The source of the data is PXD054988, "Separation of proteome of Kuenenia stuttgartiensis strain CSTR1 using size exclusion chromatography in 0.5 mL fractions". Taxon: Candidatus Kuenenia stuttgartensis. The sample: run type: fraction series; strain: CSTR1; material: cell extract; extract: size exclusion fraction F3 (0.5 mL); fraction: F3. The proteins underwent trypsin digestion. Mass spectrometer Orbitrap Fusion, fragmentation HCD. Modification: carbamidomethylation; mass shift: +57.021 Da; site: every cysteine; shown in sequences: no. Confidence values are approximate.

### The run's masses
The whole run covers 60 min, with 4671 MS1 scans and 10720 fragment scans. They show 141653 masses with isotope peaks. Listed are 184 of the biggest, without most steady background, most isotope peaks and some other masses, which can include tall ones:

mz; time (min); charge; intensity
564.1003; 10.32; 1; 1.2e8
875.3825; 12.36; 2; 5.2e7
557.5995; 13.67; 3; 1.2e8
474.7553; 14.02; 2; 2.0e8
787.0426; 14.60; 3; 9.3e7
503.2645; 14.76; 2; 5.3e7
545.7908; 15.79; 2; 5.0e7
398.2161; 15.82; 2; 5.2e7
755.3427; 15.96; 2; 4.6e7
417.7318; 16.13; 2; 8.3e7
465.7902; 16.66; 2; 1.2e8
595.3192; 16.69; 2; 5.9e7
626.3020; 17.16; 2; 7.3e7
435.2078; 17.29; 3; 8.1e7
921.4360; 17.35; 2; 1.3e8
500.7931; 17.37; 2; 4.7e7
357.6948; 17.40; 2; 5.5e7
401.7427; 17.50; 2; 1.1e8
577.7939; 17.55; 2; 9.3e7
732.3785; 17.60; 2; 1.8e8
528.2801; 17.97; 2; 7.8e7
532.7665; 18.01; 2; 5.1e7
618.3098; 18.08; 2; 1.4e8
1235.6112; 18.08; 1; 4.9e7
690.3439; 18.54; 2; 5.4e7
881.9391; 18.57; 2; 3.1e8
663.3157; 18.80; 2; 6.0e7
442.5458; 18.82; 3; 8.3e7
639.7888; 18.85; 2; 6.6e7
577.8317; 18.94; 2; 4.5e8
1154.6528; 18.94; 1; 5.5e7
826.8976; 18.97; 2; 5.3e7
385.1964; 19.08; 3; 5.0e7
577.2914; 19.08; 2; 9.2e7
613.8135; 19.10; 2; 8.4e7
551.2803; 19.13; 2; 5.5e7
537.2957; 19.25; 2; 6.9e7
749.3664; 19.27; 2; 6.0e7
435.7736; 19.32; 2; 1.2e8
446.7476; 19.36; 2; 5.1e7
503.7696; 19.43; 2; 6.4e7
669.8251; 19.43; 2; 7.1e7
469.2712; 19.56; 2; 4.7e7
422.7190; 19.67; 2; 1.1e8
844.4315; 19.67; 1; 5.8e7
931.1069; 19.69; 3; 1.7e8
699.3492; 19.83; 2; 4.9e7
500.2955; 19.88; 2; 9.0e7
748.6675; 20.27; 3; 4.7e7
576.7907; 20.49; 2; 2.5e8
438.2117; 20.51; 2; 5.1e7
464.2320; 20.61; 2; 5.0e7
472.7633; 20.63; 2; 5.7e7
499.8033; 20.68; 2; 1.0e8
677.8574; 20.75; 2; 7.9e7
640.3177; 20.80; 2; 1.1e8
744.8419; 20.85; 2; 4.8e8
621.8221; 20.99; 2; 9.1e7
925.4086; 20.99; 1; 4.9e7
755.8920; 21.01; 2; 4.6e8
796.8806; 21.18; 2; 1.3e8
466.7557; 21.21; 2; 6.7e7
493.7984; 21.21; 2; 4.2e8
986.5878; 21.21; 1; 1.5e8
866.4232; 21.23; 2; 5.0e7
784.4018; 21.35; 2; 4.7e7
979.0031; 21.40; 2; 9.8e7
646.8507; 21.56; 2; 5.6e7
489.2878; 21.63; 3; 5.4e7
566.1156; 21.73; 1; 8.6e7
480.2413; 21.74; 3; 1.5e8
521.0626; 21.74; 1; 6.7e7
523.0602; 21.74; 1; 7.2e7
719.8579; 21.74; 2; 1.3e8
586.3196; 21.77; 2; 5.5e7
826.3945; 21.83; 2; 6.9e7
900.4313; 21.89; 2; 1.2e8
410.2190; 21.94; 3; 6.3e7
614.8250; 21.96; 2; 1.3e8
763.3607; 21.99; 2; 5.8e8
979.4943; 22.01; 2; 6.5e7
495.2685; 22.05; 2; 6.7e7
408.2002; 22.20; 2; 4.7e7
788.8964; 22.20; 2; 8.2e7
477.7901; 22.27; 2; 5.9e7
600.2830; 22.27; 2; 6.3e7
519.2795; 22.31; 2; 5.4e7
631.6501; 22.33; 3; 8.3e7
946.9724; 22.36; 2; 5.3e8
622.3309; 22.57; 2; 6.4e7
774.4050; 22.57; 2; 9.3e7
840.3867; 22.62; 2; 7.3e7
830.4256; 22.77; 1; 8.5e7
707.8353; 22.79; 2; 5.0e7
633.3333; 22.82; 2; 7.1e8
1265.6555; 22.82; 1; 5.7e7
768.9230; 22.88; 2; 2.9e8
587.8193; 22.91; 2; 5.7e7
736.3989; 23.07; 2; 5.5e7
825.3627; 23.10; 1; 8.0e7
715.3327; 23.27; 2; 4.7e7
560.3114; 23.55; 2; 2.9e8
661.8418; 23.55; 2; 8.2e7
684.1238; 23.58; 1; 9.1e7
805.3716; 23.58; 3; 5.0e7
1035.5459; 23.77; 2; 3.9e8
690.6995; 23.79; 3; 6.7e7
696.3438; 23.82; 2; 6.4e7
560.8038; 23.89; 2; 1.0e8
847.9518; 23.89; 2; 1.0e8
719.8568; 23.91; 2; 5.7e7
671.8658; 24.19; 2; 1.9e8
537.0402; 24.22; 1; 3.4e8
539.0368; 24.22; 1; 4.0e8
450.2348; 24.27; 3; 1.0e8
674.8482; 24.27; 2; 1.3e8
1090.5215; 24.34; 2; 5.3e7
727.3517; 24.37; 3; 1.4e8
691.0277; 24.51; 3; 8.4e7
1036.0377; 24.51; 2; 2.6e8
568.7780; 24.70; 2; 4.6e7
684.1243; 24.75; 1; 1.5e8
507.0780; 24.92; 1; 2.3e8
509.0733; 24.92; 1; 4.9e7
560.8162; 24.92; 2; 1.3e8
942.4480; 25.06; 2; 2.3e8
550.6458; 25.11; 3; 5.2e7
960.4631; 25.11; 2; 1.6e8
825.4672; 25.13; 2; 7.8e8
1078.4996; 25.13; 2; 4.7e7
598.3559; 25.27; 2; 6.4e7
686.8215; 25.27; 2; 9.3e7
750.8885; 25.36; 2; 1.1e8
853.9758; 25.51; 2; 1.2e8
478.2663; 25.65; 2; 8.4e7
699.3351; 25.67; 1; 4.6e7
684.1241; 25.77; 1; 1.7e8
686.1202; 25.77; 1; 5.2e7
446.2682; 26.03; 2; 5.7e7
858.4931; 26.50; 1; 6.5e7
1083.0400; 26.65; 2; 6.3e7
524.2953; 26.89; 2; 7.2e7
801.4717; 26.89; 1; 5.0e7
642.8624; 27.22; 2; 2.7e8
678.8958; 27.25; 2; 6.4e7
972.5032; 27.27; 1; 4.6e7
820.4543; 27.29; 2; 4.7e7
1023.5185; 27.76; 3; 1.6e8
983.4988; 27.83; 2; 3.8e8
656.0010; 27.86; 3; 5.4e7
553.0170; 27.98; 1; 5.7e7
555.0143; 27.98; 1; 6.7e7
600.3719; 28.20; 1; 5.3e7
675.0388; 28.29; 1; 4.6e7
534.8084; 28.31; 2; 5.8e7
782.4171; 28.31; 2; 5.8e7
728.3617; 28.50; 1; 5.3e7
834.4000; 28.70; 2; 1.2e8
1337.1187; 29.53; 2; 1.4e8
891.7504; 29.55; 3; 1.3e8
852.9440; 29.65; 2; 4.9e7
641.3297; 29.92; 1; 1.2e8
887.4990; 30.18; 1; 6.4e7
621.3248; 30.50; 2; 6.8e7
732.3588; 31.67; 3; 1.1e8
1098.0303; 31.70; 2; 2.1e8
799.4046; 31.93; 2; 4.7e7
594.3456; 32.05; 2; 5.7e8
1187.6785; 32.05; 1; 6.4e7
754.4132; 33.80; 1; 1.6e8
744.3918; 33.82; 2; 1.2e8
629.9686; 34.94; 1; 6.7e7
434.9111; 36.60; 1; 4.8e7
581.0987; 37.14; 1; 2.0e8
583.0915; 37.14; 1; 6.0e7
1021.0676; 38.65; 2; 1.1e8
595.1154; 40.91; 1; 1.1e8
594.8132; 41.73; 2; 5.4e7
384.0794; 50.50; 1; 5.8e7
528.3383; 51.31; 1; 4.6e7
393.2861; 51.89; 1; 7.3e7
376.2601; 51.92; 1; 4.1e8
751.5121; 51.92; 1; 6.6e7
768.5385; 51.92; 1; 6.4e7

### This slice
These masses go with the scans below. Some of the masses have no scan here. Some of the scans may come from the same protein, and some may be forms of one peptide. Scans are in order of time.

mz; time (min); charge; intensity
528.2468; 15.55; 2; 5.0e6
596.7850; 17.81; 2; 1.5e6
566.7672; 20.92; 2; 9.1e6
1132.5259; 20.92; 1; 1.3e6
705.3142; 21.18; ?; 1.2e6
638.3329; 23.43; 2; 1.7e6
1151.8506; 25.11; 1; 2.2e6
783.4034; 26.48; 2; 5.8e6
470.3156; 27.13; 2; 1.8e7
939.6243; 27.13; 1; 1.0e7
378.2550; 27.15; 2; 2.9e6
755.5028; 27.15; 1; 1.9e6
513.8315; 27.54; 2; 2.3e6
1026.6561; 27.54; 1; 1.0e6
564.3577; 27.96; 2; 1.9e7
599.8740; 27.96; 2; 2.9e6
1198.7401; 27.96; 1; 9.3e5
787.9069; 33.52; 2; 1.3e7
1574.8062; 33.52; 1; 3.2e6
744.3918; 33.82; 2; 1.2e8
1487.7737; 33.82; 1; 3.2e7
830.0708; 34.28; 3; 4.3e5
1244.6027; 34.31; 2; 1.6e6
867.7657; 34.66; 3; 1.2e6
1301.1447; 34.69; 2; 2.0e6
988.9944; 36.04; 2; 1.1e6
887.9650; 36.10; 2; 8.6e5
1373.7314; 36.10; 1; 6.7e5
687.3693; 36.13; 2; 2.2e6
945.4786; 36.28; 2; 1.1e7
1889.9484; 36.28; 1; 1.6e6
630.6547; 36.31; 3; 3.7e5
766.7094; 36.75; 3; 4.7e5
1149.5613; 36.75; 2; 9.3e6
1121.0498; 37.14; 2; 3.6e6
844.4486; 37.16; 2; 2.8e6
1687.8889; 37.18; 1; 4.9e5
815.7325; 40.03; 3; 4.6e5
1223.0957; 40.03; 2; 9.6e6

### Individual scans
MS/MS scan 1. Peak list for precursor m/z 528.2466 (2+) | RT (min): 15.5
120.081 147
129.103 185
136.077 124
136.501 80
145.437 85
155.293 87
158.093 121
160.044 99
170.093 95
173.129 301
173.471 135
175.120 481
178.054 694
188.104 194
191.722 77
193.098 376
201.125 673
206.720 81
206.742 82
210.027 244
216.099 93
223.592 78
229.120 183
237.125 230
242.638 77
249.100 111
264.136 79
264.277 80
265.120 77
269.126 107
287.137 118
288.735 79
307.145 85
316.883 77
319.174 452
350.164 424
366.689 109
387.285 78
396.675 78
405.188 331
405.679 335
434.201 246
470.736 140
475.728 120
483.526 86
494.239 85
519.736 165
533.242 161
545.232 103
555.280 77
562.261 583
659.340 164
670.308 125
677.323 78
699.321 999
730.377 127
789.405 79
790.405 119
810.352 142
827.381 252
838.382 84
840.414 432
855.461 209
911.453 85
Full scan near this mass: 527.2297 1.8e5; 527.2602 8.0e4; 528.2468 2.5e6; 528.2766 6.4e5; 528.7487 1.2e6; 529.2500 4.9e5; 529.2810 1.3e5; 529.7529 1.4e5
Ions assigned:
m/z 175.120: y1
m/z 319.174: y3
m/z 434.201: y4
m/z 562.261: y5
m/z 699.321: y6
m/z 350.164: y6^2
m/z 827.381: y7
m/z 470.736: y8^2
m/z 229.120: b2
m/z 494.239: b4
m/z 158.093: y1-NH3
m/z 545.232: y5-NH3
m/z 810.352: y7-NH3
m/z 405.188: y7-H2O^2
m/z 405.679: y7-NH3^2
m/z 201.125: a2
m/z 519.736: precursor-NH3^2
What it could be:
- DLQHQDGSR, probability 99%

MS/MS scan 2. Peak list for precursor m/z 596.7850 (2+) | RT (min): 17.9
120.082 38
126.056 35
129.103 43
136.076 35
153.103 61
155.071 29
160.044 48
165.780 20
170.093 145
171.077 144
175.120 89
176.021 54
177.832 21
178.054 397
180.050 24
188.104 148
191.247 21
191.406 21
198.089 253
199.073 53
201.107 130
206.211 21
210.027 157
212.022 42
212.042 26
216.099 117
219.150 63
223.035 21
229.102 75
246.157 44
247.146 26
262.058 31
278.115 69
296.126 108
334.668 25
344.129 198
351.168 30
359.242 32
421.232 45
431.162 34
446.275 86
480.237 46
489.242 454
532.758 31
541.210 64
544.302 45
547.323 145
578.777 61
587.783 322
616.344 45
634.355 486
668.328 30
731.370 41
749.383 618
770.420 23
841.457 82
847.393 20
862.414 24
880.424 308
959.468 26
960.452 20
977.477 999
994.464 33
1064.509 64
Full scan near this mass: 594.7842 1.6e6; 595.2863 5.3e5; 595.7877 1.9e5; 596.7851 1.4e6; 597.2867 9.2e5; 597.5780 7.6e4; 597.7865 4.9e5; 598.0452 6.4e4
Ions assigned:
m/z 175.120: y1
m/z 246.157: y2
m/z 359.242: y3
m/z 446.275: y4
m/z 547.323: y5
m/z 634.355: y6
m/z 749.383: y7
m/z 880.424: y8
m/z 977.477: y9
m/z 489.242: y9^2
m/z 1064.509: y10
m/z 532.758: y10^2
m/z 216.099: b2
m/z 616.344: y6-H2O
m/z 731.370: y7-H2O
m/z 862.414: y8-H2O
m/z 959.468: y9-H2O
m/z 960.452: y9-NH3
m/z 480.237: y9-H2O^2
m/z 198.089: b2-H2O
m/z 199.073: b2-NH3
m/z 296.126: b3-NH3
m/z 541.210: b5-H2O
m/z 188.104: a2
m/z 587.783: precursor-H2O^2
m/z 201.107: internal PM-CO
m/z 229.102: internal PM
m/z 344.129: internal PMD
m/z 431.162: internal SPMD
What it could be:
- QSPMDSTSLAR, probability 99%

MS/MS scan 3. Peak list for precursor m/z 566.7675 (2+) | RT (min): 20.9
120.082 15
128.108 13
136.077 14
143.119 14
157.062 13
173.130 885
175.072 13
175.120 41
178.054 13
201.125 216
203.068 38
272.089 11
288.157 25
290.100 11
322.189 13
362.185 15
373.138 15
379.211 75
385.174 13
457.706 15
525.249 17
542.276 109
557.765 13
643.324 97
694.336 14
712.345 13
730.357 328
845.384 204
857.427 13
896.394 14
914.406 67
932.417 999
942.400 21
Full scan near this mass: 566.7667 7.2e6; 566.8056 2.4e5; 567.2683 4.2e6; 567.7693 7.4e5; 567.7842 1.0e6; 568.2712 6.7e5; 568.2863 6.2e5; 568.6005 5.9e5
Ions assigned:
m/z 175.120: y1
m/z 322.189: y2
m/z 379.211: y3
m/z 542.276: y4
m/z 643.324: y5
m/z 730.357: y6
m/z 845.384: y7
m/z 932.417: y8
m/z 201.125: b2
m/z 288.157: b3
m/z 362.185: y3-NH3
m/z 525.249: y4-NH3
m/z 712.345: y6-H2O
m/z 914.406: y8-H2O
m/z 457.706: y8-H2O^2
m/z 385.174: b4-H2O
m/z 173.130: a2
m/z 557.765: precursor-H2O^2
m/z 175.072: internal SD-CO
m/z 203.068: internal SD
m/z 272.089: internal SDS-H2O
m/z 290.100: internal SDS
m/z 120.082: imm F
m/z 136.077: imm Y
What it could be:
- SLSDSTYGFR, probability 99%

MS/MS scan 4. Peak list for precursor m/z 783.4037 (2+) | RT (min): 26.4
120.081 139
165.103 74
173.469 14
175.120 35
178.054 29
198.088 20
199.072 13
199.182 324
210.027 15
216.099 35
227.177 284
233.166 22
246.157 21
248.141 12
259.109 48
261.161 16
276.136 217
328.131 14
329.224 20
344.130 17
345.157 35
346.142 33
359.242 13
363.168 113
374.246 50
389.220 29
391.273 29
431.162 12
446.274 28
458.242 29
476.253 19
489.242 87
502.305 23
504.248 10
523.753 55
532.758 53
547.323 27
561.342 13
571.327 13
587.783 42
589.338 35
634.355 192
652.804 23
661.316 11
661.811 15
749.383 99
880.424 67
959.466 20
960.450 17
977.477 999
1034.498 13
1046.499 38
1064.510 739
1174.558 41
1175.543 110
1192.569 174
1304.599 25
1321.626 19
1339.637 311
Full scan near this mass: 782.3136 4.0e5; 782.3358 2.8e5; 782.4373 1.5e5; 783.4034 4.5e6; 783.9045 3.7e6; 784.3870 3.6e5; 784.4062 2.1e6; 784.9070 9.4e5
Against scan 2, this peptide measures about 373.24 Da heavier. Recurring here: that scan's y5, y6, y7, y8, y9, y9^2, y10 and y10^2. Moved by the same mass: scan 2's b2 to 589.338 (b5 here).
Ions assigned:
m/z 175.120: y1
m/z 246.157: y2
m/z 359.242: y3
m/z 446.274: y4
m/z 547.323: y5
m/z 634.355: y6
m/z 749.383: y7
m/z 880.424: y8
m/z 977.477: y9
m/z 489.242: y9^2
m/z 1064.510: y10
m/z 532.758: y10^2
m/z 1192.569: y11
m/z 1339.637: y12
m/z 227.177: b2
m/z 374.246: b3
m/z 502.305: b4
m/z 589.338: b5
m/z 959.466: y9-H2O
m/z 960.450: y9-NH3
m/z 1046.499: y10-H2O
m/z 523.753: y10-H2O^2
m/z 1174.558: y11-H2O
m/z 1175.543: y11-NH3
m/z 587.783: y11-H2O^2
m/z 1321.626: y12-H2O
m/z 661.316: y12-H2O^2
m/z 661.811: y12-NH3^2
m/z 571.327: b5-H2O
m/z 199.182: a2
m/z 561.342: a5
m/z 198.088: internal QS-H2O
m/z 216.099: internal QS
m/z 233.166: internal IF-CO
m/z 248.141: internal FQ-CO
m/z 261.161: internal IF
m/z 276.136: internal FQ
m/z 344.130: internal PMD
m/z 345.157: internal FQS-H2O
m/z 363.168: internal FQS
m/z 389.220: internal IFQ
m/z 431.162: internal SPMD
m/z 476.253: internal IFQS
m/z 120.081: imm F
What it could be:
- IIFQSPMDSTSLAR, probability 99%

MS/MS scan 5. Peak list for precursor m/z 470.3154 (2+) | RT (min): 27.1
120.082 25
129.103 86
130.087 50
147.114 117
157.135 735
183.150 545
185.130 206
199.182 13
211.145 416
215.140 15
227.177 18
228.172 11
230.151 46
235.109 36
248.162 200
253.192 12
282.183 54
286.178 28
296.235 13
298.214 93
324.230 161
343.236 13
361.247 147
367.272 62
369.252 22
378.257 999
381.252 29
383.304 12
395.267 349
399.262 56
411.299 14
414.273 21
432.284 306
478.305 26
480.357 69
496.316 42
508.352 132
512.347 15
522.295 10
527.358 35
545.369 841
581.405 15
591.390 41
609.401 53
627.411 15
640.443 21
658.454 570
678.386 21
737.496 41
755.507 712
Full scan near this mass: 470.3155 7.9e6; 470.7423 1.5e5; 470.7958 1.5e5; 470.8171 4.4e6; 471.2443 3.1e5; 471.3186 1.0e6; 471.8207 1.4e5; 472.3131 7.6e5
Ions assigned:
m/z 147.114: y1
m/z 248.162: y2
m/z 361.247: y3
m/z 432.284: y4
m/z 545.369: y5
m/z 658.454: y6
m/z 755.507: y7
m/z 378.257: y7^2
m/z 185.130: b2
m/z 282.183: b3
m/z 395.267: b4
m/z 508.352: b5
m/z 129.103: y1-H2O
m/z 130.087: y1-NH3
m/z 230.151: y2-H2O
m/z 343.236: y3-H2O
m/z 414.273: y4-H2O
m/z 527.358: y5-H2O
m/z 640.443: y6-H2O
m/z 737.496: y7-H2O
m/z 369.252: y7-H2O^2
m/z 157.135: a2
m/z 367.272: a4
m/z 480.357: a5
m/z 183.150: internal LP-CO
m/z 199.182: internal LI-CO
m/z 211.145: internal LP
m/z 215.140: internal LT
m/z 227.177: internal LI
m/z 286.178: internal ALT
m/z 298.214: internal LIA
m/z 324.230: internal LPL
m/z 399.262: internal IALT
m/z 411.299: internal LIAL
m/z 609.401: internal PLIALT
What it could be:
- ALPLIALTK, probability 99%

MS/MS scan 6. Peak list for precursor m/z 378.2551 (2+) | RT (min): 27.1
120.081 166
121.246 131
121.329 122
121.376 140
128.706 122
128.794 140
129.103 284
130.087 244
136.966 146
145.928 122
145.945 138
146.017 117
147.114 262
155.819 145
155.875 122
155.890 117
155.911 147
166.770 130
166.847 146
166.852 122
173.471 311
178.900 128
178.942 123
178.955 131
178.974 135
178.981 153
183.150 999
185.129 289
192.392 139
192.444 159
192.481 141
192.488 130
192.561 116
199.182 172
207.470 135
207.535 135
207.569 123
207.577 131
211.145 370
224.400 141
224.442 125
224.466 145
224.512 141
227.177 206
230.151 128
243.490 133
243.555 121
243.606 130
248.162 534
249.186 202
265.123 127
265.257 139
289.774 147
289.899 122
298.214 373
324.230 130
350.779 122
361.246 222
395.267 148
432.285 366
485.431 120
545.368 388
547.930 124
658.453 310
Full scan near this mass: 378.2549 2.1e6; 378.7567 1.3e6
Relative to scan 5, the neutral mass is about 184.12 Da lighter. The two peak together, so the shorter may have broken off the longer in the ion source. The peaks in common include that scan's y1, y2, y3, y4, y5 and y6. Shifted by that mass: scan 5's b4 to 211.145 (b2 here), b5 to 324.230 (b3 here).
Ions assigned:
m/z 147.114: y1
m/z 248.162: y2
m/z 361.246: y3
m/z 432.285: y4
m/z 545.368: y5
m/z 658.453: y6
m/z 211.145: b2
m/z 324.230: b3
m/z 395.267: b4
m/z 129.103: y1-H2O
m/z 130.087: y1-NH3
m/z 230.151: y2-H2O
m/z 183.150: a2
m/z 298.214: internal LIA
What it could be:
- PLIALTK, probability 99%

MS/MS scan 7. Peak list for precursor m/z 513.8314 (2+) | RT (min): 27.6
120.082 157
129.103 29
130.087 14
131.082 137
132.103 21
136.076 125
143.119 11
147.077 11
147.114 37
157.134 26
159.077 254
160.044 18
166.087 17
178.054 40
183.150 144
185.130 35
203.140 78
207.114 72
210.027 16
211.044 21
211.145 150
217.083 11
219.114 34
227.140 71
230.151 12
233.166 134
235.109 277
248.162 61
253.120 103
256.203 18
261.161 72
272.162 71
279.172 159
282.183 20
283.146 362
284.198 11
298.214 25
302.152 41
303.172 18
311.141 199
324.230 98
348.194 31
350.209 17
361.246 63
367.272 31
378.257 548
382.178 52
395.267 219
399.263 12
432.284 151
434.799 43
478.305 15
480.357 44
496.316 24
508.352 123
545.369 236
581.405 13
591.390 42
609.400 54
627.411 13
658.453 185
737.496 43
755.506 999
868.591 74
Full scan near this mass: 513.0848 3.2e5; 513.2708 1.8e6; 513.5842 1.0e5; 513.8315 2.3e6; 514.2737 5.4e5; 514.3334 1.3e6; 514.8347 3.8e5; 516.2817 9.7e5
Against scan 5, the neutral mass is about 87.03 Da heavier. Recurring here: scan 5's y1, y2, y3, y4, y5, y6, y7 and y7^2. Moved by the same mass: scan 5's b2 to 272.162 (b3 here).
Ions assigned:
m/z 147.114: y1
m/z 248.162: y2
m/z 361.246: y3
m/z 432.284: y4
m/z 545.369: y5
m/z 658.453: y6
m/z 755.506: y7
m/z 378.257: y7^2
m/z 868.591: y8
m/z 434.799: y8^2
m/z 159.077: b2
m/z 272.162: b3
m/z 129.103: y1-H2O
m/z 130.087: y1-NH3
m/z 230.151: y2-H2O
m/z 737.496: y7-H2O
m/z 131.082: a2
m/z 157.134: internal AL-CO
m/z 183.150: internal LP-CO
m/z 185.130: internal AL
m/z 211.145: internal LP
m/z 282.183: internal ALP
m/z 298.214: internal LIA
m/z 324.230: internal LPL
m/z 395.267: internal ALPL
m/z 399.263: internal IALT
m/z 508.352: internal PLIAL
m/z 609.400: internal PLIALT
What it could be:
- SALPLIALTK, probability 99%

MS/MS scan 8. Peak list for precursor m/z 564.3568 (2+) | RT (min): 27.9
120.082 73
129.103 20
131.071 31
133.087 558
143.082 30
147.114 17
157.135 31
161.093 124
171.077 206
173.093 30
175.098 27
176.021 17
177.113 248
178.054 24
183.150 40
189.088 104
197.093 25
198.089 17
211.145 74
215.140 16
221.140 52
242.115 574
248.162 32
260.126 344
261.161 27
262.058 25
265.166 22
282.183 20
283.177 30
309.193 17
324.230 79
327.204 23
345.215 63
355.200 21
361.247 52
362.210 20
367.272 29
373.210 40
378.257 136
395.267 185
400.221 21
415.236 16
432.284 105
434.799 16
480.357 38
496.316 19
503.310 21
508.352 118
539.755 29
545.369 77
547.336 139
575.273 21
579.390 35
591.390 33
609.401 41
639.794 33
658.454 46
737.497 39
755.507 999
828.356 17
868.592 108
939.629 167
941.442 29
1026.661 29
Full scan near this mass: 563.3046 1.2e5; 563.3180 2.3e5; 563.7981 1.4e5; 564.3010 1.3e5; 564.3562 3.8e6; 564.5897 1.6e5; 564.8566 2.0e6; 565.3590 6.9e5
Relative to scan 7, this peptide measures about 101.05 Da heavier. Recurring here: that scan's y3, y4, y5, y6, y7, y7^2, y8 and y8^2. Shifted by that mass: that scan's b2 to 260.126 (b3 here), b3 to 373.210 (b4 here).
Ions assigned:
m/z 147.114: y1
m/z 248.162: y2
m/z 361.247: y3
m/z 432.284: y4
m/z 545.369: y5
m/z 658.454: y6
m/z 755.507: y7
m/z 378.257: y7^2
m/z 868.592: y8
m/z 434.799: y8^2
m/z 939.629: y9
m/z 1026.661: y10
m/z 189.088: b2
m/z 260.126: b3
m/z 373.210: b4
m/z 129.103: y1-H2O
m/z 737.497: y7-H2O
m/z 171.077: b2-H2O
m/z 242.115: b3-H2O
m/z 355.200: b4-H2O
m/z 161.093: a2
m/z 345.215: a4
m/z 183.150: internal LP-CO
m/z 211.145: internal LP
m/z 215.140: internal LT
m/z 282.183: internal ALP
m/z 324.230: internal LPL
m/z 395.267: internal ALPL
m/z 508.352: internal PLIAL
m/z 609.401: internal PLIALT
What it could be:
- TSALPLIALTK, probability 99%

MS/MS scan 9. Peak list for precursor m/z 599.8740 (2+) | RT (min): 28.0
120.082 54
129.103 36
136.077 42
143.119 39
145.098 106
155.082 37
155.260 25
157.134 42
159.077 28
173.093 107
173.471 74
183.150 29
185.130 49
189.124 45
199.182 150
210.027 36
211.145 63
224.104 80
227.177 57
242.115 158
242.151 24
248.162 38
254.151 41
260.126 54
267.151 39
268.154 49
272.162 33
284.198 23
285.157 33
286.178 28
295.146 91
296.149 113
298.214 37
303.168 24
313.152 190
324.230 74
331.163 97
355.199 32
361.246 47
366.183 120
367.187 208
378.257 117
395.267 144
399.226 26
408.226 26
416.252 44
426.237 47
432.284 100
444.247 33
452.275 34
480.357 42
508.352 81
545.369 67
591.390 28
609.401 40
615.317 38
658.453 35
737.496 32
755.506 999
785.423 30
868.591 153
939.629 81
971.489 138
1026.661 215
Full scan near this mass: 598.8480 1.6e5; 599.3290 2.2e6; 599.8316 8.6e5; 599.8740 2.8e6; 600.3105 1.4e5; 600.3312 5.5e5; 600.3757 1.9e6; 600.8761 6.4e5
Against scan 8, the neutral mass is about 71.03 Da heavier. The two peak together, so the shorter may have broken off the longer in the ion source. Shared peaks include that scan's y4, y5, y6, y7, y7^2, y8, y9 and y10. Moved by the same mass: that scan's b2 to 260.126 (b3 here), b3 to 331.163 (b4 here), b4 to 444.247 (b5 here).
Ions assigned:
m/z 248.162: y2
m/z 361.246: y3
m/z 432.284: y4
m/z 545.369: y5
m/z 658.453: y6
m/z 755.506: y7
m/z 378.257: y7^2
m/z 868.591: y8
m/z 939.629: y9
m/z 1026.661: y10
m/z 173.093: b2
m/z 260.126: b3
m/z 331.163: b4
m/z 444.247: b5
m/z 129.103: y1-H2O
m/z 737.496: y7-H2O
m/z 155.082: b2-H2O
m/z 242.115: b3-H2O
m/z 313.152: b4-H2O
m/z 426.237: b5-H2O
m/z 145.098: a2
m/z 303.168: a4
m/z 416.252: a5
m/z 157.134: internal AL-CO
m/z 159.077: internal SA
m/z 183.150: internal LP-CO
m/z 185.130: internal AL
m/z 199.182: internal LI-CO
m/z 211.145: internal LP
m/z 227.177: internal LI
m/z 254.151: internal SAL-H2O
m/z 272.162: internal SAL
m/z 286.178: internal ALT
m/z 298.214: internal LIA
m/z 324.230: internal LPL
m/z 395.267: internal ALPL
m/z 508.352: internal PLIAL
m/z 609.401: internal PLIALT
What it could be:
- ATSALPLIALTK, probability 99%

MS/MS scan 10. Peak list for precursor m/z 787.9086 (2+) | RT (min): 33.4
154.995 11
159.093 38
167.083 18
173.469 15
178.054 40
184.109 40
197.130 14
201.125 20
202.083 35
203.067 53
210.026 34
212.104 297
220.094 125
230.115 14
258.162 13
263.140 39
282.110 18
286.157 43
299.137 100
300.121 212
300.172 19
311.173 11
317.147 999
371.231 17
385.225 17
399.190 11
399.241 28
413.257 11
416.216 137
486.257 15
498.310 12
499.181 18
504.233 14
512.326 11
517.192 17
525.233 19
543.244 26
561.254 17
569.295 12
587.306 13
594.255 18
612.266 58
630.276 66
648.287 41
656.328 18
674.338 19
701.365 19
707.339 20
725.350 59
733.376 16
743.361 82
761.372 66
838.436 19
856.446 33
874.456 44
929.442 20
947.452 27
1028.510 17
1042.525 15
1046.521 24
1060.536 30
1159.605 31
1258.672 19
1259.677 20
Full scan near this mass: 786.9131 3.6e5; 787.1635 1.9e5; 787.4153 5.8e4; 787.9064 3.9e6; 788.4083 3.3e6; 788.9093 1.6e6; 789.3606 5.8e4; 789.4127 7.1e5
Ions assigned:
m/z 220.094: y2
m/z 317.147: y3
m/z 416.216: y4
m/z 701.365: y6
m/z 201.125: b2
m/z 504.233: b5
m/z 561.254: b6
m/z 648.287: b7
m/z 761.372: b8
m/z 874.456: b9
m/z 1060.536: b10
m/z 1159.605: b11
m/z 1258.672: b12
m/z 202.083: y2-H2O
m/z 203.067: y2-NH3
m/z 299.137: y3-H2O
m/z 300.121: y3-NH3
m/z 399.190: y4-NH3
m/z 543.244: b6-H2O
m/z 630.276: b7-H2O
m/z 743.361: b8-H2O
m/z 856.446: b9-H2O
m/z 1042.525: b10-H2O
m/z 733.376: a8
m/z 184.109: internal PN-CO
m/z 197.130: internal VP
m/z 212.104: internal PN
m/z 258.162: internal WV-CO
m/z 286.157: internal WV
m/z 300.172: internal IW
m/z 311.173: internal VPN
m/z 371.231: internal GSLI
m/z 385.225: internal WVV
m/z 399.241: internal IWV
m/z 413.257: internal LIW
m/z 498.310: internal IWVV
m/z 512.326: internal LIWV
m/z 159.093: imm W
m/z 1259.677: b12 13C
What it could be:
- ISSTDGSLIWVVPNS, probability 99%

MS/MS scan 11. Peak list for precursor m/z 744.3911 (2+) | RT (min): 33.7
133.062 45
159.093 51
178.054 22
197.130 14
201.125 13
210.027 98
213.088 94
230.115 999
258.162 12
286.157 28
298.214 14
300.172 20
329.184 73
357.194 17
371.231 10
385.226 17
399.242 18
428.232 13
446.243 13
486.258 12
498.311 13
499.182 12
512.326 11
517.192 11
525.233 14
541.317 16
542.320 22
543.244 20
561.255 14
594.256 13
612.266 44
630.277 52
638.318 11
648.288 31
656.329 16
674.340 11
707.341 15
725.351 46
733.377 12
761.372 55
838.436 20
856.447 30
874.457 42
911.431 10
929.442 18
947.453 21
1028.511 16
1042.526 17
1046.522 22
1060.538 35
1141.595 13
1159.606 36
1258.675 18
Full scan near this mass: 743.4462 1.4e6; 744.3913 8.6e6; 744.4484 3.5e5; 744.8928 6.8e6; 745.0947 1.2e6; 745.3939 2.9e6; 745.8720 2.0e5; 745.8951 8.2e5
Relative to scan 10, this peptide measures about 87.03 Da lighter. The peaks in common include that scan's b2, b6, b7, b8, b9, b10, b11 and b12. Shifted by that mass: scan 10's y2 to 133.062 (y1 here), y3 to 230.115 (y2 here), y4 to 329.184 (y3 here).
Ions assigned:
m/z 133.062: y1
m/z 230.115: y2
m/z 329.184: y3
m/z 201.125: b2
m/z 561.255: b6
m/z 648.288: b7
m/z 761.372: b8
m/z 874.457: b9
m/z 1060.538: b10
m/z 1159.606: b11
m/z 1258.675: b12
m/z 213.088: y2-NH3
m/z 543.244: b6-H2O
m/z 630.277: b7-H2O
m/z 856.447: b9-H2O
m/z 1042.526: b10-H2O
m/z 1141.595: b11-H2O
m/z 733.377: a8
m/z 197.130: internal VP
m/z 258.162: internal WV-CO
m/z 286.157: internal WV
m/z 300.172: internal IW
m/z 371.231: internal GSLI
m/z 385.226: internal WVV
m/z 399.242: internal IWV
m/z 498.311: internal IWVV
m/z 512.326: internal LIWV
m/z 159.093: imm W
What it could be:
- ISSTDGSLIWVVPN, probability 99%

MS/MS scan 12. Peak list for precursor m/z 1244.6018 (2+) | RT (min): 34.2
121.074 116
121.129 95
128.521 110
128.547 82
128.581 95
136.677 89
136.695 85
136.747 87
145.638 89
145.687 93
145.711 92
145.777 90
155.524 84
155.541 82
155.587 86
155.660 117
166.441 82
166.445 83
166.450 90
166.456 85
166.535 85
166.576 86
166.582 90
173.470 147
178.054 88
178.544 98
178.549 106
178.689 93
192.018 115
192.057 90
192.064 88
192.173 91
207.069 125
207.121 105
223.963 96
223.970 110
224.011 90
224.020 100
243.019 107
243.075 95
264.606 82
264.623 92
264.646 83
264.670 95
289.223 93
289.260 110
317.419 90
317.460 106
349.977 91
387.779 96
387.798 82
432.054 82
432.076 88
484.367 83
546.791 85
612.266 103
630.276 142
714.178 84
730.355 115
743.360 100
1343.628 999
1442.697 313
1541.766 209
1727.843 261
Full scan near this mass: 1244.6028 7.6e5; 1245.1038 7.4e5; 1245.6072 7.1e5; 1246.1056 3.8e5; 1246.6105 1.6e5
Ions assigned:
m/z 730.355: y6
m/z 1343.628: y12
m/z 1442.697: y13
m/z 1541.766: y14
m/z 1727.843: y15
m/z 630.276: b7-H2O
m/z 743.360: b8-H2O
What it could be:
- SSTDGSLIWVVPNSLSDSTYGFR, probability 60%

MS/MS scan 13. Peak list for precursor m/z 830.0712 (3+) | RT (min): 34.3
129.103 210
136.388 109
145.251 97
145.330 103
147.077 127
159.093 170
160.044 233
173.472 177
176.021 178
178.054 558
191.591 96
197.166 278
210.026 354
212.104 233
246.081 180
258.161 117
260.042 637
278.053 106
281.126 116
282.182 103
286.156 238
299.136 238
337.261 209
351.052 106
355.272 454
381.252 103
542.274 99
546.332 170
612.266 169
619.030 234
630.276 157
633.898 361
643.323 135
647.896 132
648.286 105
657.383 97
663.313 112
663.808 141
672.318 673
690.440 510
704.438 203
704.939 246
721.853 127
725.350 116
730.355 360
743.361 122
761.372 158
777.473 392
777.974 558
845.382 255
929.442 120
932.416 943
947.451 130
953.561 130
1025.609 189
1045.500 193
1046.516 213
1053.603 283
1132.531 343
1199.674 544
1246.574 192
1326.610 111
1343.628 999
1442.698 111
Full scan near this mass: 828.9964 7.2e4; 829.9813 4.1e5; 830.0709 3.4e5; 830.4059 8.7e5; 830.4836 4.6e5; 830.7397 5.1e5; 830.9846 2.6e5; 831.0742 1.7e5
Compared with scan 3, the neutral mass is about 1355.67 Da heavier. Recurring here: that scan's y4, y5, y6, y7 and y8.
Ions assigned:
m/z 542.274: y4
m/z 643.323: y5
m/z 730.355: y6
m/z 845.382: y7
m/z 932.416: y8
m/z 1045.500: y9
m/z 1132.531: y10
m/z 1246.574: y11
m/z 1343.628: y12
m/z 672.318: y12^2
m/z 1442.698: y13
m/z 721.853: y13^2
m/z 648.286: b7
m/z 761.372: b8
m/z 947.451: b9
m/z 1046.516: b10
m/z 1326.610: y12-NH3
m/z 663.313: y12-H2O^2
m/z 663.808: y12-NH3^2
m/z 630.276: b7-H2O
m/z 743.361: b8-H2O
m/z 929.442: b9-H2O
m/z 147.077: a2
m/z 281.126: internal PNS-H2O
m/z 299.136: internal PNS
m/z 159.093: imm W
What it could be:
- SSTDGSLIWVVPNSLSDSTYGFR, probability 99%

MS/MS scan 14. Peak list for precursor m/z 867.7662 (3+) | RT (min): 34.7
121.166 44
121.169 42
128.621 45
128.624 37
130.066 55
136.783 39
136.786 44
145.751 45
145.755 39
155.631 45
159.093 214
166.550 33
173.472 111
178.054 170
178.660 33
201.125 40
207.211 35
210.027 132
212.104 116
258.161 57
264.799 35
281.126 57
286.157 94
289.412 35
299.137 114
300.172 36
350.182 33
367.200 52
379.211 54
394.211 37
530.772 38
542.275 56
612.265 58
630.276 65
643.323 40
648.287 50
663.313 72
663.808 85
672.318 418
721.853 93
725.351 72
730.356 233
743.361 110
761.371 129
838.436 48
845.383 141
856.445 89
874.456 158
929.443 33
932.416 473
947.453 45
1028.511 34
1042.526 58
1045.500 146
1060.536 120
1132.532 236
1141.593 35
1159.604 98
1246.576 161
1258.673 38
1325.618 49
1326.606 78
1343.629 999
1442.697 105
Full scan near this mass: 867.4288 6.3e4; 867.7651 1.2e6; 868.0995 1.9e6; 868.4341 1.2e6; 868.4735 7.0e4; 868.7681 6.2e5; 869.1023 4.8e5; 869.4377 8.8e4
Relative to scan 13, this peptide measures about 113.09 Da heavier. The peaks in common include that scan's y8, y9, y10, y11, y12, y12^2, y13 and y13^2. Shifted by that mass: that scan's b7 to 761.371 (b8 here), b8 to 874.456 (b9 here), b9 to 1060.536 (b10 here), b10 to 1159.604 (b11 here).
Ions assigned:
m/z 379.211: y3
m/z 542.275: y4
m/z 643.323: y5
m/z 730.356: y6
m/z 845.383: y7
m/z 932.416: y8
m/z 1045.500: y9
m/z 1132.532: y10
m/z 1246.576: y11
m/z 1343.629: y12
m/z 672.318: y12^2
m/z 1442.697: y13
m/z 721.853: y13^2
m/z 201.125: b2
m/z 648.287: b7
m/z 761.371: b8
m/z 874.456: b9
m/z 1060.536: b10
m/z 1159.604: b11
m/z 1258.673: b12
m/z 1325.618: y12-H2O
m/z 1326.606: y12-NH3
m/z 663.313: y12-H2O^2
m/z 663.808: y12-NH3^2
m/z 630.276: b7-H2O
m/z 743.361: b8-H2O
m/z 856.445: b9-H2O
m/z 1042.526: b10-H2O
m/z 1141.593: b11-H2O
m/z 212.104: internal PN
m/z 258.161: internal WV-CO
m/z 281.126: internal PNS-H2O
m/z 286.157: internal WV
m/z 299.137: internal PNS
m/z 300.172: internal IW
m/z 159.093: imm W
What it could be:
- ISSTDGSLIWVVPNSLSDSTYGFR, probability 99%

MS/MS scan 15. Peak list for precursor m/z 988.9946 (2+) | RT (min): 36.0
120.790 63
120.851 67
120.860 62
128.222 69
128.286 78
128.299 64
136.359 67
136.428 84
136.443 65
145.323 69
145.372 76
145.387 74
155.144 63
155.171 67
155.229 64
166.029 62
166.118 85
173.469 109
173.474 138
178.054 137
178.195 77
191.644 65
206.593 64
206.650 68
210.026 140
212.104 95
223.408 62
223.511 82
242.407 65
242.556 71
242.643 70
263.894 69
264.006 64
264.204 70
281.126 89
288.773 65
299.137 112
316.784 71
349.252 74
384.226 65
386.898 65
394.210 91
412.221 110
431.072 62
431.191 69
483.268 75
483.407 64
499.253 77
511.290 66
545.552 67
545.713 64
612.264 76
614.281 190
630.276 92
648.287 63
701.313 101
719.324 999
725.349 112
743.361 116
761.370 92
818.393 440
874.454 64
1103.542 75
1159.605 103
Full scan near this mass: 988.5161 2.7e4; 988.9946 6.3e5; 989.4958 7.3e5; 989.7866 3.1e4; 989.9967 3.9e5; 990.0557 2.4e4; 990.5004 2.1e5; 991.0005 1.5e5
Against scan 10, the neutral mass is about 402.17 Da heavier. The peaks in common include that scan's b7, b8, b9 and b11. Shifted by that mass: that scan's y3 to 719.324 (y7 here), y4 to 818.393 (y8 here), y6 to 1103.542 (y10 here).
Ions assigned:
m/z 719.324: y7
m/z 818.393: y8
m/z 1103.542: y10
m/z 648.287: b7
m/z 761.370: b8
m/z 874.454: b9
m/z 1159.605: b11
m/z 701.313: y7-H2O
m/z 630.276: b7-H2O
m/z 743.361: b8-H2O
m/z 281.126: internal PNS-H2O
m/z 299.137: internal PNS
m/z 412.221: internal PNSL
m/z 499.253: internal PNSLS
m/z 614.281: internal PNSLSD
What it could be:
- ISSTDGSLIWVVPNSLSDS, probability 90%

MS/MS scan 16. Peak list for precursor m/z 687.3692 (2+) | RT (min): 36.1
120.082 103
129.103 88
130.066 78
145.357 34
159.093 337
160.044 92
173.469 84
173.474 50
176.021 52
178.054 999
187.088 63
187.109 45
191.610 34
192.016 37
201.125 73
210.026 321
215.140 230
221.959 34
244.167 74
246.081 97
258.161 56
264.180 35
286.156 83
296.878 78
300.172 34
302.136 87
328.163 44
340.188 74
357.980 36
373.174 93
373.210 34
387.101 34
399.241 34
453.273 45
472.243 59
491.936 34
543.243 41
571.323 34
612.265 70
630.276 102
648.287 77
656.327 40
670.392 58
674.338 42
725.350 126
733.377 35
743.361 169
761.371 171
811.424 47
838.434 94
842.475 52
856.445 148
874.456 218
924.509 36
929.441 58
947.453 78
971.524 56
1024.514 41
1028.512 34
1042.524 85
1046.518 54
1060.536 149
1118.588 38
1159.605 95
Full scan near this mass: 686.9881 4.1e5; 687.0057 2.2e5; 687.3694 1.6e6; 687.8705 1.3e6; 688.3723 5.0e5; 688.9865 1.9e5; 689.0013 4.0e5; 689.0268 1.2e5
Relative to scan 11, the neutral mass is about 114.04 Da lighter. Shared peaks include scan 11's b2, b7, b8, b9, b10 and b11. Shifted by that mass: that scan's y3 to 215.140 (y2 here).
Ions assigned:
m/z 215.140: y2
m/z 201.125: b2
m/z 648.287: b7
m/z 761.371: b8
m/z 874.456: b9
m/z 1060.536: b10
m/z 1159.605: b11
m/z 543.243: b6-H2O
m/z 630.276: b7-H2O
m/z 743.361: b8-H2O
m/z 856.445: b9-H2O
m/z 1042.524: b10-H2O
m/z 733.377: a8
m/z 373.174: internal DGSL
m/z 399.241: internal IWV
m/z 159.093: imm W
What it could be:
- ISSTDGSLIWVVP, probability 99%

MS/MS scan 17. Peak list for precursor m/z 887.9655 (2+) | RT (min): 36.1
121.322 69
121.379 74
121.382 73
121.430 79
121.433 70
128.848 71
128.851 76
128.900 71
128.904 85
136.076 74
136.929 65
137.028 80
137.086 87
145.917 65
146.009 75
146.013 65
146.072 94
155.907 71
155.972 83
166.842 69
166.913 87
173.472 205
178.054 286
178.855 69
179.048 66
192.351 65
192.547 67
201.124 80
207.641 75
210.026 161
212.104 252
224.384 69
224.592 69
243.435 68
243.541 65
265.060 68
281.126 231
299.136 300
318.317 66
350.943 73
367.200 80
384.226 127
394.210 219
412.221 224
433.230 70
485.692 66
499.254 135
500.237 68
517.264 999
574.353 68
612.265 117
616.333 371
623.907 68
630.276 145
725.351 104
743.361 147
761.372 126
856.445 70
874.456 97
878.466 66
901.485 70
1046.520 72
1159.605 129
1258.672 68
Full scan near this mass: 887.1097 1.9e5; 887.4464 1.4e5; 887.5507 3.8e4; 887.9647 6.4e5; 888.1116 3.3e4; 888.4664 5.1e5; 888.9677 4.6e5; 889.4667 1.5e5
Compared with scan 10, the neutral mass is about 200.11 Da heavier. The peaks in common include scan 10's b2, b8, b9, b11 and b12. Shifted by that mass: scan 10's y3 to 517.264 (y5 here), y4 to 616.333 (y6 here), y6 to 901.485 (y8 here).
Ions assigned:
m/z 517.264: y5
m/z 616.333: y6
m/z 901.485: y8
m/z 201.124: b2
m/z 761.372: b8
m/z 874.456: b9
m/z 1159.605: b11
m/z 1258.672: b12
m/z 499.254: y5-H2O
m/z 500.237: y5-NH3
m/z 630.276: b7-H2O
m/z 743.361: b8-H2O
m/z 856.445: b9-H2O
m/z 281.126: internal PNS-H2O
m/z 299.136: internal PNS
m/z 412.221: internal PNSL
What it could be:
- ISSTDGSLIWVVPNSLS, probability 90%

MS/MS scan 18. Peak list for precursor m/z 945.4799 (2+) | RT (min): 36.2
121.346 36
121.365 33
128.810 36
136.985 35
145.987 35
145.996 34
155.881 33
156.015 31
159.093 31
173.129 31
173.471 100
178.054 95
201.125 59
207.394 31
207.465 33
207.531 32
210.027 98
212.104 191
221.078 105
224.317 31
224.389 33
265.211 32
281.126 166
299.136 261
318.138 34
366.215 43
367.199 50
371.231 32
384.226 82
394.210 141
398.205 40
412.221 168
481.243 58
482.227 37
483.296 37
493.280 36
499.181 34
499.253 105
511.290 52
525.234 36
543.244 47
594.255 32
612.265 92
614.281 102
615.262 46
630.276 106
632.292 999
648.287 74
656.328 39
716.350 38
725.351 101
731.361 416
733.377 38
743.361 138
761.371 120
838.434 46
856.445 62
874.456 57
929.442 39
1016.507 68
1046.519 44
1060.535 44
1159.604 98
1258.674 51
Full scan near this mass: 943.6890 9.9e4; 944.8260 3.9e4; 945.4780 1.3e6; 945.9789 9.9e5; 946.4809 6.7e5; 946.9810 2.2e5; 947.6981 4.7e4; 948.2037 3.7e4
Relative to scan 15, the neutral mass is about 87.03 Da lighter. The peaks in common include that scan's b7, b8, b9 and b11. Moved by the same mass: scan 15's y7 to 632.292 (y6 here), y8 to 731.361 (y7 here), y10 to 1016.507 (y9 here).
Ions assigned:
m/z 221.078: y2
m/z 632.292: y6
m/z 731.361: y7
m/z 1016.507: y9
m/z 201.125: b2
m/z 648.287: b7
m/z 761.371: b8
m/z 874.456: b9
m/z 1060.535: b10
m/z 1159.604: b11
m/z 1258.674: b12
m/z 614.281: y6-H2O
m/z 615.262: y6-NH3
m/z 543.244: b6-H2O
m/z 630.276: b7-H2O
m/z 743.361: b8-H2O
m/z 856.445: b9-H2O
m/z 173.129: a2
m/z 733.377: a8
m/z 212.104: internal PN
m/z 281.126: internal PNS-H2O
m/z 299.136: internal PNS
m/z 371.231: internal GSLI
m/z 398.205: internal VPNS
m/z 412.221: internal PNSL
m/z 499.253: internal PNSLS
m/z 159.093: imm W
What it could be:
- ISSTDGSLIWVVPNSLSD, probability 90%

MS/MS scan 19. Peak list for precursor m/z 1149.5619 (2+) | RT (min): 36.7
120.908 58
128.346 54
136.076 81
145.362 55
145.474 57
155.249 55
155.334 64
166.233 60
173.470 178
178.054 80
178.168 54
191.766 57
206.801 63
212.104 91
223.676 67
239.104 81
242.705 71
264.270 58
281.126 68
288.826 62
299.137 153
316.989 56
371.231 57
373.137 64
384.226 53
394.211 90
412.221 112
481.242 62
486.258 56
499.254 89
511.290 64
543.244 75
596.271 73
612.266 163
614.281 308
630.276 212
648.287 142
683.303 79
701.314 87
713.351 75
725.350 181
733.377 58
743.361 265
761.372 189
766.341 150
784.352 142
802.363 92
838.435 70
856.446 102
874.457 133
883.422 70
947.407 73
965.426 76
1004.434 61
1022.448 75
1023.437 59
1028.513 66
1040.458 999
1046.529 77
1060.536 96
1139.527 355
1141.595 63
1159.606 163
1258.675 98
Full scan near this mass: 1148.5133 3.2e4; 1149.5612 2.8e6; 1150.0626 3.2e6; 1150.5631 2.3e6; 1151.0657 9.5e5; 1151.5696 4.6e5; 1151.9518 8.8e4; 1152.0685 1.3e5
Compared with scan 14, the neutral mass is about 303.17 Da lighter. The peaks in common include scan 14's b7, b8, b9, b10, b11 and b12. Moved by the same mass: that scan's y4 to 239.104 (y2 here), y12 to 1040.458 (y10 here), y13 to 1139.527 (y11 here).
Ions assigned:
m/z 239.104: y2
m/z 1040.458: y10
m/z 1139.527: y11
m/z 648.287: b7
m/z 761.372: b8
m/z 874.457: b9
m/z 1060.536: b10
m/z 1159.606: b11
m/z 1258.675: b12
m/z 1022.448: y10-H2O
m/z 1023.437: y10-NH3
m/z 543.244: b6-H2O
m/z 630.276: b7-H2O
m/z 743.361: b8-H2O
m/z 856.446: b9-H2O
m/z 1141.595: b11-H2O
m/z 733.377: a8
m/z 212.104: internal PN
m/z 281.126: internal PNS-H2O
m/z 299.137: internal PNS
m/z 371.231: internal GSLI
m/z 412.221: internal PNSL
m/z 499.254: internal PNSLS
m/z 614.281: internal PNSLSD
m/z 136.076: imm Y
What it could be:
- ISSTDGSLIWVVPNSLSDSTYG, probability 90%

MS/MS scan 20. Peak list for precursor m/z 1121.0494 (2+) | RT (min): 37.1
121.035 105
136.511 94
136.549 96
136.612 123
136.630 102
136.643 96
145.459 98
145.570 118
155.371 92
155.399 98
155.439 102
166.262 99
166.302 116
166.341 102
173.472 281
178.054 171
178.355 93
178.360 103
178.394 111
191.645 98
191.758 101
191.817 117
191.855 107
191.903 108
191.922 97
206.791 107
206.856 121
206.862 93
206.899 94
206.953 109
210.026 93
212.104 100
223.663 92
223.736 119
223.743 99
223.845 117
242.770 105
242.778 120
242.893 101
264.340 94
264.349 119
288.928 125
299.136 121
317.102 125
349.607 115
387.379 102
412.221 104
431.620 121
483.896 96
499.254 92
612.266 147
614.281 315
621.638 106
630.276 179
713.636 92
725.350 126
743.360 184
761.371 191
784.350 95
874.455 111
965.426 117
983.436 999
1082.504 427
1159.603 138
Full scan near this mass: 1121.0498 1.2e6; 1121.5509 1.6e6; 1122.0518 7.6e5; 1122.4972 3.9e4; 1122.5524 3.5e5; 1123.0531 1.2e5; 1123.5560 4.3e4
Compared with scan 19, this peptide measures about 57.02 Da lighter. Recurring here: that scan's b8, b9 and b11. Moved by the same mass: that scan's y10 to 983.436 (y9 here), y11 to 1082.504 (y10 here).
Ions assigned:
m/z 983.436: y9
m/z 1082.504: y10
m/z 761.371: b8
m/z 874.455: b9
m/z 1159.603: b11
m/z 965.426: y9-H2O
m/z 630.276: b7-H2O
m/z 743.360: b8-H2O
m/z 299.136: internal PNS
m/z 412.221: internal PNSL
m/z 499.254: internal PNSLS
m/z 614.281: internal PNSLSD
What it could be:
- ISSTDGSLIWVVPNSLSDSTY, probability 60%

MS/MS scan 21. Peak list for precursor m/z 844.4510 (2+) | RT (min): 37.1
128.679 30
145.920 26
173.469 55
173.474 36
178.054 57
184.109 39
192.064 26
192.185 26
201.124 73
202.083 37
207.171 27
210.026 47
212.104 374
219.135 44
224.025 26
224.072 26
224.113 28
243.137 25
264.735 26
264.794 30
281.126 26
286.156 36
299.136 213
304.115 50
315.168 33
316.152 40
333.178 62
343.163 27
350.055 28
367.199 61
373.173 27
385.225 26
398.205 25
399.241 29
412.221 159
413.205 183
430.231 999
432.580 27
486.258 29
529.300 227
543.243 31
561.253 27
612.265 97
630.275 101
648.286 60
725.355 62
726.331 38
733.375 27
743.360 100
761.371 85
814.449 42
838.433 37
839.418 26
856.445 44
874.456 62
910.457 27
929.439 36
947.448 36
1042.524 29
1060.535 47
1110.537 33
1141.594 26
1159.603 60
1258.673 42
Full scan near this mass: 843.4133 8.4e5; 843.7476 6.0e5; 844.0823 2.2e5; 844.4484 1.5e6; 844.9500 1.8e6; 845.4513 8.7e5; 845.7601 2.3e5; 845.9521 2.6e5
Against scan 17, the neutral mass is about 87.03 Da lighter. Recurring here: scan 17's b2, b8, b9, b11 and b12. Moved by the same mass: scan 17's y5 to 430.231 (y4 here), y6 to 529.300 (y5 here), y8 to 814.449 (y7 here).
Ions assigned:
m/z 219.135: y2
m/z 333.178: y3
m/z 430.231: y4
m/z 529.300: y5
m/z 814.449: y7
m/z 201.124: b2
m/z 561.253: b6
m/z 648.286: b7
m/z 761.371: b8
m/z 874.456: b9
m/z 1060.535: b10
m/z 1159.603: b11
m/z 1258.673: b12
m/z 315.168: y3-H2O
m/z 316.152: y3-NH3
m/z 412.221: y4-H2O
m/z 413.205: y4-NH3
m/z 543.243: b6-H2O
m/z 630.275: b7-H2O
m/z 743.360: b8-H2O
m/z 856.445: b9-H2O
m/z 1042.524: b10-H2O
m/z 1141.594: b11-H2O
m/z 733.375: a8
m/z 184.109: internal PN-CO
m/z 202.083: internal NS
m/z 212.104: internal PN
m/z 281.126: internal PNS-H2O
m/z 286.156: internal WV
m/z 299.136: internal PNS
m/z 304.115: internal STD
m/z 373.173: internal DGSL
m/z 385.225: internal WVV
m/z 398.205: internal VPNS
m/z 399.241: internal IWV
What it could be:
- ISSTDGSLIWVVPNSL, probability 99%

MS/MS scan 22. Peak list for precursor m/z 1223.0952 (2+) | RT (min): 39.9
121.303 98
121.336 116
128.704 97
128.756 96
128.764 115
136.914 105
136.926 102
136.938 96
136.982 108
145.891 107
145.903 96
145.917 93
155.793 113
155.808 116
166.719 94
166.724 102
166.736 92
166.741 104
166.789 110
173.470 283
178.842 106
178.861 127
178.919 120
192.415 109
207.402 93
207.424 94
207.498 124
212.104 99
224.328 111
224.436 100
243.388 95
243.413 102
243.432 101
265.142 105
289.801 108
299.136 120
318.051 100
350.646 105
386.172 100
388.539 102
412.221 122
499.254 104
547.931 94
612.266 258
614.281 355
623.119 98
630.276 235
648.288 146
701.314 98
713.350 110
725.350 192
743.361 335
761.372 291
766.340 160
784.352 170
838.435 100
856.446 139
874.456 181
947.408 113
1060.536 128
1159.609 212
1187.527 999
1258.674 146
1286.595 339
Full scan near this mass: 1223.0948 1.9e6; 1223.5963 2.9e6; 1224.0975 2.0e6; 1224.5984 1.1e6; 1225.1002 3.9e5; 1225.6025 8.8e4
Against scan 19, this peptide measures about 147.07 Da heavier. The peaks in common include that scan's b7, b8, b9, b10, b11 and b12. Shifted by that mass: scan 19's y2 to 386.172 (y3 here), y10 to 1187.527 (y11 here), y11 to 1286.595 (y12 here).
Ions assigned:
m/z 386.172: y3
m/z 1187.527: y11
m/z 1286.595: y12
m/z 648.288: b7
m/z 761.372: b8
m/z 874.456: b9
m/z 1060.536: b10
m/z 1159.609: b11
m/z 1258.674: b12
m/z 630.276: b7-H2O
m/z 743.361: b8-H2O
m/z 856.446: b9-H2O
m/z 299.136: internal PNS
m/z 412.221: internal PNSL
m/z 499.254: internal PNSLS
m/z 614.281: internal PNSLSD
What it could be:
- ISSTDGSLIWVVPNSLSDSTYGF, probability 90%

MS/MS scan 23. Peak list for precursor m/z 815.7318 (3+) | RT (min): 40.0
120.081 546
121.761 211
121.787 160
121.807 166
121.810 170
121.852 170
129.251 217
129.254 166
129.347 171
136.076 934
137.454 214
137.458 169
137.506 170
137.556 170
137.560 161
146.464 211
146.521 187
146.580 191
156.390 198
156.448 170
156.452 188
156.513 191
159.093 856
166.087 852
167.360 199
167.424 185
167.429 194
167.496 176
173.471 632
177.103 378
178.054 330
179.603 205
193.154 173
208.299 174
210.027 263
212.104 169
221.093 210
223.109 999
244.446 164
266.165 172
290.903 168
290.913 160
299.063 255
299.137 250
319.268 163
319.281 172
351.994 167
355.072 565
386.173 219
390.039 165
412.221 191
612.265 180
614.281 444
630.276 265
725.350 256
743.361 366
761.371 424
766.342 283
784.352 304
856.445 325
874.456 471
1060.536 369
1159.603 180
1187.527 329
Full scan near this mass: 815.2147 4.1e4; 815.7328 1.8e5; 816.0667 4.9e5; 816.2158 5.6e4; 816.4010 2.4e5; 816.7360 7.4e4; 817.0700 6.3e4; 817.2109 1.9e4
Same neutral mass as scan 22, at another charge and at about the same time. Shared peaks include that scan's b8, b9, b10, b11, y3 and y11.
Ions assigned:
m/z 166.087: y1
m/z 223.109: y2
m/z 386.173: y3
m/z 1187.527: y11
m/z 761.371: b8
m/z 874.456: b9
m/z 1060.536: b10
m/z 1159.603: b11
m/z 630.276: b7-H2O
m/z 743.361: b8-H2O
m/z 856.445: b9-H2O
m/z 299.137: internal PNS
m/z 412.221: internal PNSL
m/z 614.281: internal PNSLSD
m/z 120.081: imm F
m/z 136.076: imm Y
m/z 159.093: imm W
What it could be:
- ISSTDGSLIWVVPNSLSDSTYGF, probability 90%

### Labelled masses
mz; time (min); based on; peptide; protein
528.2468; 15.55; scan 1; DLQHQDGSR; S-layer protein (A0A6G7GLF5)
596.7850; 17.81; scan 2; QSPMDSTSLAR; S-layer protein (A0A6G7GLF5)
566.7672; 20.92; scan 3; SLSDSTYGFR; S-layer protein (A0A6G7GLF5)
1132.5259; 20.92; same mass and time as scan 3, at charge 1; SLSDSTYGFR; S-layer protein (A0A6G7GLF5)
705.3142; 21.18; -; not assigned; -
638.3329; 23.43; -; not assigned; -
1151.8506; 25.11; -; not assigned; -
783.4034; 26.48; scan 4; IIFQSPMDSTSLAR; S-layer protein (A0A6G7GLF5)
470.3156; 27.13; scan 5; ALPLIALTK; S-layer protein (A0A6G7GLF5)
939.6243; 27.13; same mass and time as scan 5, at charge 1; ALPLIALTK; S-layer protein (A0A6G7GLF5)
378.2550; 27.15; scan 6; PLIALTK; S-layer protein (A0A6G7GLF5)
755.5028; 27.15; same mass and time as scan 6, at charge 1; PLIALTK; S-layer protein (A0A6G7GLF5)
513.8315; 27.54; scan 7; SALPLIALTK; S-layer protein (A0A6G7GLF5)
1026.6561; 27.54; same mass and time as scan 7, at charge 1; SALPLIALTK; S-layer protein (A0A6G7GLF5)
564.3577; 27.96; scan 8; TSALPLIALTK; S-layer protein (A0A6G7GLF5)
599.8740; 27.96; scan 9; ATSALPLIALTK; S-layer protein (A0A6G7GLF5)
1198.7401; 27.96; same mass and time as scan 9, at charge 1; ATSALPLIALTK; S-layer protein (A0A6G7GLF5)
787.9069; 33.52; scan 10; ISSTDGSLIWVVPNS; S-layer protein (A0A6G7GLF5)
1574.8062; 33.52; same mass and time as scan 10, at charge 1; ISSTDGSLIWVVPNS; S-layer protein (A0A6G7GLF5)
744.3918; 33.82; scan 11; ISSTDGSLIWVVPN; S-layer protein (A0A6G7GLF5)
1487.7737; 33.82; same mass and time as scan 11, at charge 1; ISSTDGSLIWVVPN; S-layer protein (A0A6G7GLF5)
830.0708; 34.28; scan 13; SSTDGSLIWVVPNSLSDSTYGFR; S-layer protein (A0A6G7GLF5)
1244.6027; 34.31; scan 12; SSTDGSLIWVVPNSLSDSTYGFR (uncertain); S-layer protein (A0A6G7GLF5), if the peptide is right
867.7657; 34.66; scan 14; ISSTDGSLIWVVPNSLSDSTYGFR; S-layer protein (A0A6G7GLF5)
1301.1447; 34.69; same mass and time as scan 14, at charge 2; ISSTDGSLIWVVPNSLSDSTYGFR; S-layer protein (A0A6G7GLF5)
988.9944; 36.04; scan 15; ISSTDGSLIWVVPNSLSDS; S-layer protein (A0A6G7GLF5)
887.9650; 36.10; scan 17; ISSTDGSLIWVVPNSLS; S-layer protein (A0A6G7GLF5)
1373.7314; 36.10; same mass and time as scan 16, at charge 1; ISSTDGSLIWVVP; S-layer protein (A0A6G7GLF5)
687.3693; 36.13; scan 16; ISSTDGSLIWVVP; S-layer protein (A0A6G7GLF5)
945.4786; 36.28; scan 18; ISSTDGSLIWVVPNSLSD; S-layer protein (A0A6G7GLF5)
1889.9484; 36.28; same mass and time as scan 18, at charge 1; ISSTDGSLIWVVPNSLSD; S-layer protein (A0A6G7GLF5)
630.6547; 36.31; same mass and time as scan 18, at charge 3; ISSTDGSLIWVVPNSLSD; S-layer protein (A0A6G7GLF5)
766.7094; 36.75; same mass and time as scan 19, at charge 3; ISSTDGSLIWVVPNSLSDSTYG; S-layer protein (A0A6G7GLF5)
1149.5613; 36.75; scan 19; ISSTDGSLIWVVPNSLSDSTYG; S-layer protein (A0A6G7GLF5)
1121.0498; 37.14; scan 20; ISSTDGSLIWVVPNSLSDSTY (uncertain); S-layer protein (A0A6G7GLF5), if the peptide is right
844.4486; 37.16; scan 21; ISSTDGSLIWVVPNSL; S-layer protein (A0A6G7GLF5)
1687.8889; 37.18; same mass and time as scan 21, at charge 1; ISSTDGSLIWVVPNSL; S-layer protein (A0A6G7GLF5)
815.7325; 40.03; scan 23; ISSTDGSLIWVVPNSLSDSTYGF; S-layer protein (A0A6G7GLF5)
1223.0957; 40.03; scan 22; ISSTDGSLIWVVPNSLSDSTYGF; S-layer protein (A0A6G7GLF5)

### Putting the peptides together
- Scans 1, 2, 3, 4, 5, 6, 7, 8, 9, 10, 11, 13, 14, 15, 16, 17, 18, 19, 21, 22 and 23: 20 peptides of S-layer protein (KsCSTR_09970, A0A6G7GLF5, Kuenenia stuttgartiensis). These scans cover residues 574-582, 590-613, 629-640 and 728-741 of its 1563 residues. Scans 12 and 20 may belong here too.